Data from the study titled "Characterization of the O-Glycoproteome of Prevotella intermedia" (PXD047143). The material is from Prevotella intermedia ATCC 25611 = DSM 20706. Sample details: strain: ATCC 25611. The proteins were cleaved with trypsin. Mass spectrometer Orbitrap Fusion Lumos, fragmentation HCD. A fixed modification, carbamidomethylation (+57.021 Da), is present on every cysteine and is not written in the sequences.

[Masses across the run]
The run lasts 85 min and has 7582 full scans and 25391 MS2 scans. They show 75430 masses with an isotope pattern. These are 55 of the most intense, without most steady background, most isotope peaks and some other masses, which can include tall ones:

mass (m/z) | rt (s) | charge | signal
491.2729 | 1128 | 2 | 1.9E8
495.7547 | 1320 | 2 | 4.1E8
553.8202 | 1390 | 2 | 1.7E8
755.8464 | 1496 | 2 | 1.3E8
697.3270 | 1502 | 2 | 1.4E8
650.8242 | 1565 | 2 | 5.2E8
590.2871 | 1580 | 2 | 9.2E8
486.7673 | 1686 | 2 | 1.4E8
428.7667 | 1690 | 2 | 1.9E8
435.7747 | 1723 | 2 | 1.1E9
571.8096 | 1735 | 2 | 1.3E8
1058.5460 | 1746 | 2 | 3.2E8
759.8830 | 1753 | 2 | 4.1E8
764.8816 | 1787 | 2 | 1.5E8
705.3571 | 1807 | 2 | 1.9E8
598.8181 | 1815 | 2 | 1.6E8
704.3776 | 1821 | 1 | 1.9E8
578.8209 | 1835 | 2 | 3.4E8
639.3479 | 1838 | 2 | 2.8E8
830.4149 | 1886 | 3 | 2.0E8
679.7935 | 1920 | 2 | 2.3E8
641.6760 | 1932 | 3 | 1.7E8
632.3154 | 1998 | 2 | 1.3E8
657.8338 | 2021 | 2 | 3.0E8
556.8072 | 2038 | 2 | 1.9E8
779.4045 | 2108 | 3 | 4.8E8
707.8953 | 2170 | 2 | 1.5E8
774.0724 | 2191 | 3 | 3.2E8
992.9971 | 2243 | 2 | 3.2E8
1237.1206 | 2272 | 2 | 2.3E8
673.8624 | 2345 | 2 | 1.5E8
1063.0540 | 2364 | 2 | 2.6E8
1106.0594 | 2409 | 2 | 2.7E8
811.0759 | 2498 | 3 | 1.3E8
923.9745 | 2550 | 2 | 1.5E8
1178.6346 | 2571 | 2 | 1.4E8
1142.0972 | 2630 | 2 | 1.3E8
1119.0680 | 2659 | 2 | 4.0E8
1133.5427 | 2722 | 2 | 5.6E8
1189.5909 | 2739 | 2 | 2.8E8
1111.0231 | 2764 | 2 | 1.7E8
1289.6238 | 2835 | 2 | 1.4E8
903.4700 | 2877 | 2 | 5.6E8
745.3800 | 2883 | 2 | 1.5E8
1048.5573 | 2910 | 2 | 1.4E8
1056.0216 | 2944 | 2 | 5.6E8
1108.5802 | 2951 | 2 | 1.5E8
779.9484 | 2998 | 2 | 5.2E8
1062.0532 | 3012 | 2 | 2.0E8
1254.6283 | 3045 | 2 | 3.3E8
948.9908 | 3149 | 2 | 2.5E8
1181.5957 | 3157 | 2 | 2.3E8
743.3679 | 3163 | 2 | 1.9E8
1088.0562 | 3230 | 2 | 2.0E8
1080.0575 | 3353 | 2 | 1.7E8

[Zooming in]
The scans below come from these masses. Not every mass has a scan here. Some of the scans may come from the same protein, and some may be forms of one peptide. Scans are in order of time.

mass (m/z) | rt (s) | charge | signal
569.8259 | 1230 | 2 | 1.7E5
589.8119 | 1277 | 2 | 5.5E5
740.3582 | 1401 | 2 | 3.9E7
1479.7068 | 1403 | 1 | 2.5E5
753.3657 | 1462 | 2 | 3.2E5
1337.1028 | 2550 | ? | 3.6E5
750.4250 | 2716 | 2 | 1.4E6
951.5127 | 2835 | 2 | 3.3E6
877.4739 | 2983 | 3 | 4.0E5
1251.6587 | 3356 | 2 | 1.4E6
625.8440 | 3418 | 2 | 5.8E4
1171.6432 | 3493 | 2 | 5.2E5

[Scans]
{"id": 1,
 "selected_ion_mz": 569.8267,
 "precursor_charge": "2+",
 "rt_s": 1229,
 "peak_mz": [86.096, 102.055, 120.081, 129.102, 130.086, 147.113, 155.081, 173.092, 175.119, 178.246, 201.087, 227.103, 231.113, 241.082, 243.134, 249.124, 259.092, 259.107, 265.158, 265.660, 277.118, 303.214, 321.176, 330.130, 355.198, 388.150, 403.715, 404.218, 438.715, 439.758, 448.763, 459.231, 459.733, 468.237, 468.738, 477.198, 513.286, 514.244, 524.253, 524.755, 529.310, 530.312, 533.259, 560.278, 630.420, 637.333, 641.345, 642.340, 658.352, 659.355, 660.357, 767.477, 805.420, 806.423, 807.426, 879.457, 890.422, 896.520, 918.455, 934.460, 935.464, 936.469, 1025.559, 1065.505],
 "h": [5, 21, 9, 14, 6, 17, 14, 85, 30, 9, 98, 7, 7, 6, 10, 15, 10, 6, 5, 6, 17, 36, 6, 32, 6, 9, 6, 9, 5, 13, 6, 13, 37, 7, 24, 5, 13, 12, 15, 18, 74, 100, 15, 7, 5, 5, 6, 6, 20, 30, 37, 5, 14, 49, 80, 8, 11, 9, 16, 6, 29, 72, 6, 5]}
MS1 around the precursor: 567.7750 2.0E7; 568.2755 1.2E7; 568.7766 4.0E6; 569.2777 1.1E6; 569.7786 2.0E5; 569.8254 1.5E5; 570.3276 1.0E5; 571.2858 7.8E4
Matched peaks:
ion	m/z
y1 +K	147.11
y5	630.42
y6 +H	767.48
y7 +E	896.52
y7²⁺	448.76
y8 +E	1025.56
y8²⁺	513.29
b2 +IE	243.13
b5 +EHK	637.33
b7 +EL	879.46
y1-H2O	129.10
y1-NH3	130.09
y7-H2O²⁺	439.76
immonium L/I	86.10
immonium E	102.06
Proposed peptide: IEEHKELLK
Probability: 0.90
Protein: M20/M25/M40 family peptidase (PIOMA14_I_1925, A0A0T7AN73)

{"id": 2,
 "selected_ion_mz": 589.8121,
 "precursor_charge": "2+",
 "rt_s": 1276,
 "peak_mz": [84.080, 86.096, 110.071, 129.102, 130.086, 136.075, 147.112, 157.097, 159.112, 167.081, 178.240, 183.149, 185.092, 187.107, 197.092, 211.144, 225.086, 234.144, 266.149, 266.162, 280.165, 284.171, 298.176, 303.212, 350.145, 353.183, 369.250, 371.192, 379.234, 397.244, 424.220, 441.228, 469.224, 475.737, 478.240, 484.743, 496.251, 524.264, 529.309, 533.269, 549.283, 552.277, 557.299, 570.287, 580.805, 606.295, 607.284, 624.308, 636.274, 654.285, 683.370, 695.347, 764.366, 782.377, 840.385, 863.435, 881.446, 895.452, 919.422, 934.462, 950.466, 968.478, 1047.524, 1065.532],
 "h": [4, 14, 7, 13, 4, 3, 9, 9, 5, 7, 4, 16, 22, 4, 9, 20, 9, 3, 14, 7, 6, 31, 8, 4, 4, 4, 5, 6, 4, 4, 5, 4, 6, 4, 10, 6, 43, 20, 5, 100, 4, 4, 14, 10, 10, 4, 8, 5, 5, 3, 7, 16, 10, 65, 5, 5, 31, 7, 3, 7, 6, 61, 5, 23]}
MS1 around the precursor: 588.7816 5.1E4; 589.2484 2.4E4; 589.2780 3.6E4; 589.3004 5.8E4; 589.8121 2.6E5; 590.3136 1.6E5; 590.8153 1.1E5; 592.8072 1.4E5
Matched peaks:
ion	m/z
y1 +K	147.11
y2 +H	284.17
y4 +PD	496.25
y5 +Q	624.31
y6 +A	695.35
y7 +S	782.38
y8 +V	881.45
y8²⁺	441.23
y9 +S	968.48
y9²⁺	484.74
y10 +P	1065.53
y10²⁺	533.27
b2 +IP	211.14
b3 +S	298.18
b4 +V	397.24
b7 +SAQ	683.37
b9 +PD	895.45
y1-H2O	129.10
y1-NH3	130.09
y2-H2O	266.16
y4-H2O	478.24
y5-H2O	606.30
y5-NH3	607.28
y7-H2O	764.37
y8-H2O	863.44
y9-H2O	950.47
y9-H2O²⁺	475.74
y10-H2O	1047.52
y10-H2O²⁺	524.26
b3-H2O	280.17
b4-H2O	379.23
a2	183.15
a4	369.25
p-H2O²⁺	580.81
internal-PS-CO	157.10
internal-SV-CO	159.11
internal-PS-H2O	167.08
internal-PS	185.09
internal-SV	187.11
internal-PDH	350.15
internal-PSVS	371.19
internal-PSVSAQ	570.29
immonium K-NH3	84.08
immonium L/I	86.10
immonium H	110.07
Proposed peptide: IPSVSAQPDHK
Probability: 0.99
Protein: M20/M25/M40 family peptidase (PIOMA14_I_1925, A0A0T7AN73)

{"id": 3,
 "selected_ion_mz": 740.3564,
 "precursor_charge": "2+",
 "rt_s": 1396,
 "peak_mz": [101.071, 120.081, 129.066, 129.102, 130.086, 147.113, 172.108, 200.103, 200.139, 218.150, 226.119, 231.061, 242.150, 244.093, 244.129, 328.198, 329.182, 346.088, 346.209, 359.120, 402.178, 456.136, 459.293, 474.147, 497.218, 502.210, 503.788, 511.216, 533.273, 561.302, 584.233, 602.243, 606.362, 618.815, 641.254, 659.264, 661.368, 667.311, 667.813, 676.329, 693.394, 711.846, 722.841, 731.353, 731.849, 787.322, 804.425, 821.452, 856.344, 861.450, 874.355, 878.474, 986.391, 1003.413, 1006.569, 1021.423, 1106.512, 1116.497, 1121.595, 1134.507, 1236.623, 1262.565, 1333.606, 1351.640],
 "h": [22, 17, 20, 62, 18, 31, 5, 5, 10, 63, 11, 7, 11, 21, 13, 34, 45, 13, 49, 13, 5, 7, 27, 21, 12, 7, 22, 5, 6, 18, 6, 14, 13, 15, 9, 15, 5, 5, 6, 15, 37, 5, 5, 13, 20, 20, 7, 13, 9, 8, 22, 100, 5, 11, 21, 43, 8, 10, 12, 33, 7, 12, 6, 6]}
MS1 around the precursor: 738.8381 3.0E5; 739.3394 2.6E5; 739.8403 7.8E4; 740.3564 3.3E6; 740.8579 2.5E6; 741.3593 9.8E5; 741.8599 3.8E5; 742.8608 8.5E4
Matched peaks:
ion	m/z
y1 +K	147.11
y2 +A	218.15
y3 +Q	346.21
y4 +I	459.29
y5 +F	606.36
y6 +S	693.39
y7 +Q	821.45
y8 +G	878.47
y9 +K	1006.57
y9²⁺	503.79
y10 +D	1121.60
y10²⁺	561.30
y11 +D	1236.62
y11²⁺	618.82
y12 +D	1351.64
y12²⁺	676.33
y13²⁺ +A	711.85
b2 +GA	129.07
b3 +D	244.09
b4 +D	359.12
b5 +D	474.15
b6 +K	602.24
b7 +G	659.26
b8 +Q	787.32
b9 +S	874.36
b10 +F	1021.42
b10²⁺	511.22
b11 +I	1134.51
b12 +Q	1262.57
b13 +A	1333.61
b13²⁺	667.31
y1-H2O	129.10
y1-NH3	130.09
y2-H2O	200.14
y3-H2O	328.20
y3-NH3	329.18
y7-NH3	804.43
y8-NH3	861.45
y12-NH3²⁺	667.81
b5-H2O	456.14
b6-H2O	584.23
b7-H2O	641.25
b9-H2O	856.34
b10-H2O	1003.41
b10-H2O²⁺	502.21
b11-H2O	1116.50
a2	101.07
a11	1106.51
p-H2O²⁺	731.35
p-NH3²⁺	731.85
internal-QA-CO	172.11
internal-QA	200.10
internal-DD	231.06
internal-IQ	242.15
internal-DK	244.13
internal-DDD	346.09
immonium F	120.08
Proposed peptide: GADDDKGQSFIQAK
Probability: 0.99
Protein: M20/M25/M40 family peptidase (PIOMA14_I_1925, A0A0T7AN73)

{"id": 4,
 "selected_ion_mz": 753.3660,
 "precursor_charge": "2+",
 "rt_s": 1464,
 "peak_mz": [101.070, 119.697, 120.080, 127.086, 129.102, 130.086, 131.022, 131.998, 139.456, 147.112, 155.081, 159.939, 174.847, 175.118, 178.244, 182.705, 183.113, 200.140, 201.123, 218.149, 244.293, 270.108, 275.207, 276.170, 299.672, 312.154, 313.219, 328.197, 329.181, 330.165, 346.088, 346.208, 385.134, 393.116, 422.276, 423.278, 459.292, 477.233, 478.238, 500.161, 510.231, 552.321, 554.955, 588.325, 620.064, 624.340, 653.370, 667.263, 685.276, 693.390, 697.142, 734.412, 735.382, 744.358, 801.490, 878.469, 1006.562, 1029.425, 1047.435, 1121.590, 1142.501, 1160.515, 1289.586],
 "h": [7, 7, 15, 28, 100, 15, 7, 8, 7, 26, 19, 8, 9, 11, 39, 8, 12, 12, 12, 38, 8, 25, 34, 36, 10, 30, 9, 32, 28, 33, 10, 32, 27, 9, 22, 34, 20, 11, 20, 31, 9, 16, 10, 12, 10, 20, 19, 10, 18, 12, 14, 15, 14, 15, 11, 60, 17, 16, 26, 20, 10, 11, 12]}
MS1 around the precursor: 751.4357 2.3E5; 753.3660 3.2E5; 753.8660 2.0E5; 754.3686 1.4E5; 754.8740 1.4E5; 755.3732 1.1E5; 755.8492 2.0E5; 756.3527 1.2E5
Against scan 3, the neutral mass is about 26.02 Da heavier. Shared peaks include scan 3's y1, y2, y3, y4, y6, y8, y9 and y10. Shifted by that mass: scan 3's b2 to 155.08, b3 to 270.11, b4 to 385.13, b5 to 500.16, b7 to 685.28.
Matched peaks:
ion	m/z
y1 +K	147.11
y2 +A	218.15
y3 +Q	346.21
y4 +I	459.29
y6 +SF	693.39
y8 +GQ	878.47
y9 +K	1006.56
y10 +D	1121.59
b2 +(+26)-GA	155.08
b3 +D	270.11
b4 +D	385.13
b5 +D	500.16
b7 +KG	685.28
b10 +QSF	1047.44
b11 +I	1160.52
y1-H2O	129.10
y1-NH3	130.09
y2-H2O	200.14
y2-NH3	201.12
y3-H2O	328.20
y3-NH3	329.18
b7-H2O	667.26
b10-H2O	1029.43
b11-H2O	1142.50
a2	127.09
p-H2O²⁺	744.36
internal-DDD	346.09
immonium Q	101.07
immonium F	120.08
Proposed peptide: (+26)-GADDDKGQSFIQAK
Probability: 0.90
Protein: M20/M25/M40 family peptidase (PIOMA14_I_1925, A0A0T7AN73)

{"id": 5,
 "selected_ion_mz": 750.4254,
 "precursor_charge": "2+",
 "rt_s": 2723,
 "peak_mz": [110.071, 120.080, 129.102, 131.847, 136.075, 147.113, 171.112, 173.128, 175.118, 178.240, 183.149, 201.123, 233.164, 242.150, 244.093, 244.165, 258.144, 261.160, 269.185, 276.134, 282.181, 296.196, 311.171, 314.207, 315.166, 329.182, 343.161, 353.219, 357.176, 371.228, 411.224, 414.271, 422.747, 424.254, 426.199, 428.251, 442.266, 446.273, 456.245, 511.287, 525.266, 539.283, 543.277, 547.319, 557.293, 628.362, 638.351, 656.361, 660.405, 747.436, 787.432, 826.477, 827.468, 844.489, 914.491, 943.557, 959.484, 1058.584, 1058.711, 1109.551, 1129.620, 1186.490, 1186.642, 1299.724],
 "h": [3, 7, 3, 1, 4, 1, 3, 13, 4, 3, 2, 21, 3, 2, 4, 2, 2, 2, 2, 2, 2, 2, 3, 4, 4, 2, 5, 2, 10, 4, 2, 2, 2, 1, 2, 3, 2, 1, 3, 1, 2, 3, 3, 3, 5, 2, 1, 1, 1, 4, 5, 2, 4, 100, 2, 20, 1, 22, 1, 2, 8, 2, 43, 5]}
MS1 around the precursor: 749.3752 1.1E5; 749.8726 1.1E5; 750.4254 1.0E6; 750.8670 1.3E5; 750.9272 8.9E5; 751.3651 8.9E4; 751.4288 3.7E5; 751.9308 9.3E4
Matched peaks:
ion	m/z
y1 +R	175.12
y4 +TGL	446.27
y5 +T	547.32
y6 +I	660.41
y7 +S	747.44
y8 +P	844.49
y8²⁺	422.75
y9 +V	943.56
y10 +D	1058.58
y11 +A	1129.62
y12 +G	1186.64
y13 +I	1299.72
b2 +SL	201.12
b3 +I	314.21
b4 +G	371.23
b5 +A	442.27
b6 +D	557.29
b7 +V	656.36
y8-H2O	826.48
y8-NH3	827.47
b3-H2O	296.20
b4-H2O	353.22
b5-H2O	424.25
b6-H2O	539.28
b7-H2O	638.35
a2	173.13
a5	414.27
a7	628.36
internal-IG	171.11
internal-IGA	242.15
internal-GAD	244.09
internal-GADV	343.16
internal-IGAD	357.18
Proposed peptide: SLIGADVPSITTGLR
Probability: 0.99
Protein: M20/M25/M40 family peptidase (PIOMA14_I_1925, A0A0T7AN73)

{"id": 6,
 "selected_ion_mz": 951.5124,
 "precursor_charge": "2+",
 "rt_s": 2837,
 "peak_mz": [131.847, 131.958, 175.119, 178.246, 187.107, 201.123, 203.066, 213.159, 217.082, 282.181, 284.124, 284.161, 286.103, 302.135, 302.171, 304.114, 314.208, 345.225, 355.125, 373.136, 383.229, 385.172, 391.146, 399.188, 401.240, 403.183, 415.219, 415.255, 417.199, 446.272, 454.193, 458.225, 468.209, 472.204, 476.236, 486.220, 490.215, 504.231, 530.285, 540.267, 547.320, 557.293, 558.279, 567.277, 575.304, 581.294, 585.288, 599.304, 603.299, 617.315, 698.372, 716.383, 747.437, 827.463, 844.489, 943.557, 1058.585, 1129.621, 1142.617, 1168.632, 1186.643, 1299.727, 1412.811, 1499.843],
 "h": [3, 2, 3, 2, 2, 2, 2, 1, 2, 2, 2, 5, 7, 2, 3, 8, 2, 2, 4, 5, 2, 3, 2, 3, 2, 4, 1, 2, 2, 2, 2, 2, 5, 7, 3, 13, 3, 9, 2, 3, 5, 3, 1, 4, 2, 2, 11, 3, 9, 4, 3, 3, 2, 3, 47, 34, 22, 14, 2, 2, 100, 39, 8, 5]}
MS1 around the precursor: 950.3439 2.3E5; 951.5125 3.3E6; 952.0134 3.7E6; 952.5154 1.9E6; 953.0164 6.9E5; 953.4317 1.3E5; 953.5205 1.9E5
Compared with scan 5, the neutral mass is about 402.17 Da heavier. The peaks in common include scan 5's y5, y7, y8, y9, y10, y11, y12 and y13. Moved by the same mass: that scan's b2 to 603.30 (b6 here), b3 to 716.38 (b7 here).
Matched peaks:
ion	m/z
y1 +R	175.12
y3 +GL	345.23
y4 +T	446.27
y5 +T	547.32
y7 +SI	747.44
y8 +P	844.49
y9 +V	943.56
y10 +D	1058.59
y11 +A	1129.62
y12 +G	1186.64
y13 +I	1299.73
y14 +L	1412.81
y15 +S	1499.84
b2 +VS	187.11
b3 +D	302.14
b4 +T	403.18
b5 +S	490.22
b6 +L	603.30
b7 +I	716.38
y8-NH3	827.46
y12-H2O	1168.63
b3-H2O	284.12
b4-H2O	385.17
b5-H2O	472.20
b6-H2O	585.29
b7-H2O	698.37
a6	575.30
internal-SL	201.12
internal-SD	203.07
internal-DT	217.08
internal-VPS	284.16
internal-SDT-H2O	286.10
internal-TSL	302.17
internal-SDT	304.11
internal-SLI	314.21
internal-SDTS	391.15
internal-DVPS	399.19
internal-TSLI	415.26
internal-DTSL	417.20
internal-PSITTG	557.29
Proposed peptide: VSDTSLIGADVPSITTGLR
Probability: 0.99
Protein: M20/M25/M40 family peptidase (PIOMA14_I_1925, A0A0T7AN73)

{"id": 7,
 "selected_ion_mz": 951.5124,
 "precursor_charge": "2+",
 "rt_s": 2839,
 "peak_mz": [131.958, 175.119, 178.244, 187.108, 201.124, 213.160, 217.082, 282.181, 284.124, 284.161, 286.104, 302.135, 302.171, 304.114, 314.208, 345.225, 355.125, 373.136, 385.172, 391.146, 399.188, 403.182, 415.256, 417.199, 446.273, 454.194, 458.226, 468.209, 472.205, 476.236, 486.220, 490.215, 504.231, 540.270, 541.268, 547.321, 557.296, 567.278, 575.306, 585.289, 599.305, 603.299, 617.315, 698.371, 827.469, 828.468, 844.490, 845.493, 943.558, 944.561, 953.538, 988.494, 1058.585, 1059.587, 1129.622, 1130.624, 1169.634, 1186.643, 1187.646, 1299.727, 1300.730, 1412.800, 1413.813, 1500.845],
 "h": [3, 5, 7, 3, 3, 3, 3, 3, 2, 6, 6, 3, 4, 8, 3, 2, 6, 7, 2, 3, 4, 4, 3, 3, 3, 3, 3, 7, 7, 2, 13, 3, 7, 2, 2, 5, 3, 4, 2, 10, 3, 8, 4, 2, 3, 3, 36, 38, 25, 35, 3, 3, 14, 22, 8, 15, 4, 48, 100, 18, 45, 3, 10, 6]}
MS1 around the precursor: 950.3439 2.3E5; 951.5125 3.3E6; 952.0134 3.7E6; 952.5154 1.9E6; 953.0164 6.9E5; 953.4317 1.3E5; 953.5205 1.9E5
The same precursor as scan 6 and at about the same time. Shared peaks include that scan's y5, y8, y9, y10, y11, y12, y13 and y14.
Matched peaks:
ion	m/z
y1 +R	175.12
y3 +GL	345.23
y4 +T	446.27
y5 +T	547.32
y8 +PSI	844.49
y9 +V	943.56
y10 +D	1058.59
y11 +A	1129.62
y12 +G	1186.64
y13 +I	1299.73
y14 +L	1412.80
b2 +VS	187.11
b3 +D	302.14
b4 +T	403.18
b5 +S	490.22
b6 +L	603.30
y8-NH3	827.47
b3-H2O	284.12
b4-H2O	385.17
b5-H2O	472.21
b6-H2O	585.29
b7-H2O	698.37
a6	575.31
internal-VPS	284.16
internal-SDT-H2O	286.10
internal-TSL	302.17
internal-SDT	304.11
internal-SLI	314.21
internal-SDTS	391.15
internal-DVPS	399.19
internal-TSLI	415.26
internal-DTSL	417.20
internal-PSITTG	557.30
y8-NH3+i	828.47
y8+i	845.49
Proposed peptide: VSDTSLIGADVPSITTGLR
Probability: 0.99
Protein: M20/M25/M40 family peptidase (PIOMA14_I_1925, A0A0T7AN73)

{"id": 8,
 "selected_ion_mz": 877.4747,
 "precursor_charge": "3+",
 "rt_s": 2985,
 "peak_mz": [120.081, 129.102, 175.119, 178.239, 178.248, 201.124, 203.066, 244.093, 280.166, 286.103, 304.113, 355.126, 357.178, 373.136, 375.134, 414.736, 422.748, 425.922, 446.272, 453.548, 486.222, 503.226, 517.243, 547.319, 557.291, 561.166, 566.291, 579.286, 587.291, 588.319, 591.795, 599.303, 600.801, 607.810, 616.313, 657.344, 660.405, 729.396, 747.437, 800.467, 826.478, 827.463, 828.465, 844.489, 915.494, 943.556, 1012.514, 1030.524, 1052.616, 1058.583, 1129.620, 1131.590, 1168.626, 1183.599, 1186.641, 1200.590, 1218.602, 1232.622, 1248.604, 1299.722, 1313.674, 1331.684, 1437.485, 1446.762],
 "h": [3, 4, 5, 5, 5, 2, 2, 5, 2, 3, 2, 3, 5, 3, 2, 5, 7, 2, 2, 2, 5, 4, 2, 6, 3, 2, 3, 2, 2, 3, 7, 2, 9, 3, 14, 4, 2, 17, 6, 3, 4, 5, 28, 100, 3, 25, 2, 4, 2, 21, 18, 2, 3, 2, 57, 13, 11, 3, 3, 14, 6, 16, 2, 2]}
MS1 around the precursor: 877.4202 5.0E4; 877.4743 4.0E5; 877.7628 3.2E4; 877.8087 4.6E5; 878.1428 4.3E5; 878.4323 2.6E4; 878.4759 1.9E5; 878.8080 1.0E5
Relative to scan 6, this peptide measures about 728.39 Da heavier. The peaks in common include that scan's y5, y7, y8, y9, y10, y11, y12 and y13. Shifted by that mass: scan 6's b2 to 915.49 (b8 here), b3 to 1030.52 (b9 here), b5 to 1218.60 (b11 here), b6 to 1331.68 (b12 here).
Matched peaks:
ion	m/z
y1 +R	175.12
y4 +TGL	446.27
y5 +T	547.32
y6 +I	660.41
y7 +S	747.44
y8 +P	844.49
y8²⁺	422.75
y9 +V	943.56
y10 +D	1058.58
y11 +A	1129.62
y12 +G	1186.64
y13 +I	1299.72
b4	503.23
b5 +I	616.31
b6 +L	729.40
b7 +V	828.47
b7²⁺	414.74
b8 +S	915.49
b9 +D	1030.52
b10²⁺ +T	566.29
b11 +S	1218.60
b12 +L	1331.68
y8-H2O	826.48
y8-NH3	827.46
y12-H2O	1168.63
b9-H2O	1012.51
b11-H2O	1200.59
b11-H2O²⁺	600.80
b12-H2O	1313.67
b12-H2O²⁺	657.34
a5	588.32
a7	800.47
internal-SL	201.12
internal-SD	203.07
internal-GAD	244.09
internal-SDT-H2O	286.10
internal-SDT	304.11
internal-IGAD	357.18
internal-CDV	375.13
internal-PSITTG	557.29
Proposed peptide: KCDVILVSDTSLIGADVPSITTGLR
Probability: 0.99
Protein: M20/M25/M40 family peptidase (PIOMA14_I_1925, A0A0T7AN73)

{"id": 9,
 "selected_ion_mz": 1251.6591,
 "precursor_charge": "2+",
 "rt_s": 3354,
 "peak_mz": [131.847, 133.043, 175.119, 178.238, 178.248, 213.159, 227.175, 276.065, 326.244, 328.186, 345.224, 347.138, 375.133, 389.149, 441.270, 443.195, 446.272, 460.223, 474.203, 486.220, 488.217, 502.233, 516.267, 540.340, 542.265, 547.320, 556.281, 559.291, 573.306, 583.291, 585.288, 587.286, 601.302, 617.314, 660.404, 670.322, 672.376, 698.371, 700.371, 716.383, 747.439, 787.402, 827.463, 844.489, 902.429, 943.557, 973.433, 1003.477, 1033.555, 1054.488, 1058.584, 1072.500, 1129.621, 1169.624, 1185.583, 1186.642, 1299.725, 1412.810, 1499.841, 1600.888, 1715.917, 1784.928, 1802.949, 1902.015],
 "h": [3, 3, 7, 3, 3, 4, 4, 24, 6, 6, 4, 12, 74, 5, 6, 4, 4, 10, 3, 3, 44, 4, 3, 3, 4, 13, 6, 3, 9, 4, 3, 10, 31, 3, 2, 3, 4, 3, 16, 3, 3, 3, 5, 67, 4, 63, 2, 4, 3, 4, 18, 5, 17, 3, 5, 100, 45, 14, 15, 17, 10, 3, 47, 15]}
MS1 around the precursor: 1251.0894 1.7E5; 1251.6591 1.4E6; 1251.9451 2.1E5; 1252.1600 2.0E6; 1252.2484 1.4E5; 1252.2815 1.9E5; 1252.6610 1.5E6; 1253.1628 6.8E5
Against scan 8, this peptide measures about 128.10 Da lighter. Recurring here: that scan's y6, y7, y8, y9, y10, y11, y12 and y13. Moved by the same mass: scan 8's b4 to 375.13 (b3 here), b5 to 488.22 (b4 here), b6 to 601.30 (b5 here), b7 to 700.37 (b6 here), b8 to 787.40 (b7 here).
Matched peaks:
ion	m/z
y1 +R	175.12
y3 +GL	345.22
y4 +T	446.27
y5 +T	547.32
y6 +I	660.40
y7 +S	747.44
y8 +P	844.49
y9 +V	943.56
y10 +D	1058.58
y11 +A	1129.62
y12 +G	1186.64
y13 +I	1299.73
y14 +L	1412.81
y15 +S	1499.84
y16 +T	1600.89
y17 +D	1715.92
y18 +S	1802.95
y19 +V	1902.02
b2 +CD	276.07
b3 +V	375.13
b4 +I	488.22
b5 +L	601.30
b6 +V	700.37
b7 +S	787.40
b8 +D	902.43
b9 +T	1003.48
y8-NH3	827.46
y12-NH3	1169.62
y18-H2O	1784.93
b5-H2O	583.29
b10-H2O	1072.50
b11-H2O	1185.58
a1	133.04
a3	347.14
a4	460.22
a5	573.31
a6	672.38
internal-VI	213.16
internal-IL	227.18
internal-VIL	326.24
internal-DVI	328.19
internal-DVIL	441.27
Proposed peptide: CDVILVSDTSLIGADVPSITTGLR
Probability: 0.99
Protein: M20/M25/M40 family peptidase (PIOMA14_I_1925, A0A0T7AN73)

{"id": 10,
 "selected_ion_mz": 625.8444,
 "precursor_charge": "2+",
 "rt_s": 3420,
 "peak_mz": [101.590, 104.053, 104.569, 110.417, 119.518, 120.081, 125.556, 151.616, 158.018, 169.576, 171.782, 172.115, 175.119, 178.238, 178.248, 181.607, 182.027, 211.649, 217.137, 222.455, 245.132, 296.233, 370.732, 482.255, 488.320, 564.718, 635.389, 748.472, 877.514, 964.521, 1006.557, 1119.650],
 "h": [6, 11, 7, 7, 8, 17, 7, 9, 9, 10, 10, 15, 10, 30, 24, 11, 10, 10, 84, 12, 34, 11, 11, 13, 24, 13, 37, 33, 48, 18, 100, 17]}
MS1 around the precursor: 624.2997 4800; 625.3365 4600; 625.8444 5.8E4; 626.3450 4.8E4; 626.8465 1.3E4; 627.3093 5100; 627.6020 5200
Matched peaks:
ion	m/z
y1 +R	175.12
y4 +SLI	488.32
y5 +F	635.39
y6 +L	748.47
y7 +E	877.51
y8 +E	1006.56
y9 +L	1119.65
b2 +ML	245.13
a2	217.14
immonium M	104.05
immonium F	120.08
Proposed peptide: MLEELFSLIR
Probability: 0.99
Protein: M20/M25/M40 family peptidase (PIOMA14_I_1925, A0A0T7AN73)

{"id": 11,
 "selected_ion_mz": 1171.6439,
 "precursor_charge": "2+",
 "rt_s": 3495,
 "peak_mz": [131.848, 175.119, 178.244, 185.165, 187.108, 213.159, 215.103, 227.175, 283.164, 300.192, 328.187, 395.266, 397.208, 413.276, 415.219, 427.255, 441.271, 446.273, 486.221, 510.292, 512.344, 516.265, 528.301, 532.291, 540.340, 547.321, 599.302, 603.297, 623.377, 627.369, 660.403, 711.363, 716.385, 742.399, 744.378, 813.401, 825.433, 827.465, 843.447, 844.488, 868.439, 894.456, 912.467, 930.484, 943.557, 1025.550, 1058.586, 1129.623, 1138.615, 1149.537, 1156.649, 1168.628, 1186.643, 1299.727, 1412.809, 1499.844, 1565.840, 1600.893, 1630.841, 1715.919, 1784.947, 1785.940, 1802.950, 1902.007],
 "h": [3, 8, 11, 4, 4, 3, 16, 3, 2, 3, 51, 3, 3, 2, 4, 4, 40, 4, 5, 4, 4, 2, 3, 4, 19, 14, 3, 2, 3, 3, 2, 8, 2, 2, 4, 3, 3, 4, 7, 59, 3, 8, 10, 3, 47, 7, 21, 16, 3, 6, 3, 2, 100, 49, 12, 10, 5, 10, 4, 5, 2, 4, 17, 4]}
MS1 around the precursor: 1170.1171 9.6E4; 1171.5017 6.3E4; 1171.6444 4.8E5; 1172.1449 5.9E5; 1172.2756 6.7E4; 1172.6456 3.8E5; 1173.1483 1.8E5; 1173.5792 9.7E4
Relative to scan 9, this peptide measures about 160.03 Da lighter. Shared peaks include that scan's y12, y13, y14, y15, y16, y17, y18 and y19. Shifted by that mass: that scan's b3 to 215.10 (b2 here), b4 to 328.19 (b3 here), b5 to 441.27 (b4 here), b6 to 540.34 (b5 here), b7 to 627.37 (b6 here).
Matched peaks:
ion	m/z
y1 +R	175.12
y4 +TGL	446.27
y5 +T	547.32
y6 +I	660.40
y8 +PS	844.49
y9 +V	943.56
y10 +D	1058.59
y11 +A	1129.62
y12 +G	1186.64
y13 +I	1299.73
y14 +L	1412.81
y15 +S	1499.84
y16 +T	1600.89
y17 +D	1715.92
y18 +S	1802.95
y19 +V	1902.01
b2 +DV	215.10
b3 +I	328.19
b4 +L	441.27
b5 +V	540.34
b6 +S	627.37
b7 +D	742.40
b8 +T	843.45
b9 +S	930.48
b11 +LI	1156.65
y8-NH3	827.47
y12-H2O	1168.63
y18-H2O	1784.95
y18-NH3	1785.94
b8-H2O	825.43
b9-H2O	912.47
b10-H2O	1025.55
a2	187.11
a3	300.19
a4	413.28
a5	512.34
internal-VI-CO	185.17
internal-VI	213.16
internal-IL	227.18
internal-LVSD	415.22
Proposed peptide: DVILVSDTSLIGADVPSITTGLR
Probability: 0.99
Protein: M20/M25/M40 family peptidase (PIOMA14_I_1925, A0A0T7AN73)

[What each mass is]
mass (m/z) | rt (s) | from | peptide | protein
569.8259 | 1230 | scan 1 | IEEHKELLK | M20/M25/M40 family peptidase (A0A0T7AN73)
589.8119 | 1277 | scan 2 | IPSVSAQPDHK | M20/M25/M40 family peptidase (A0A0T7AN73)
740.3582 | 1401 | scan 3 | GADDDKGQSFIQAK | M20/M25/M40 family peptidase (A0A0T7AN73)
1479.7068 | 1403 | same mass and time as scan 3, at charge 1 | GADDDKGQSFIQAK | M20/M25/M40 family peptidase (A0A0T7AN73)
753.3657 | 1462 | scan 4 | (+26)-GADDDKGQSFIQAK | M20/M25/M40 family peptidase (A0A0T7AN73)
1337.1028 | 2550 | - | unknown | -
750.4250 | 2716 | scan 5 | SLIGADVPSITTGLR | M20/M25/M40 family peptidase (A0A0T7AN73)
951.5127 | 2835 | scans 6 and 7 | VSDTSLIGADVPSITTGLR | M20/M25/M40 family peptidase (A0A0T7AN73)
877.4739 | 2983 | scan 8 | KCDVILVSDTSLIGADVPSITTGLR | M20/M25/M40 family peptidase (A0A0T7AN73)
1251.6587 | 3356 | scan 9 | CDVILVSDTSLIGADVPSITTGLR | M20/M25/M40 family peptidase (A0A0T7AN73)
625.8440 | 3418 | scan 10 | MLEELFSLIR | M20/M25/M40 family peptidase (A0A0T7AN73)
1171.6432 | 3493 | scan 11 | DVILVSDTSLIGADVPSITTGLR | M20/M25/M40 family peptidase (A0A0T7AN73)

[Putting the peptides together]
- Scans 1, 2, 3, 4, 5, 6, 7, 8, 9, 10 and 11: 9 peptides of M20/M25/M40 family peptidase (PIOMA14_I_1925, A0A0T7AN73). These scans cover residues 15-35, 116-129 and 163-195 of its 455 residues.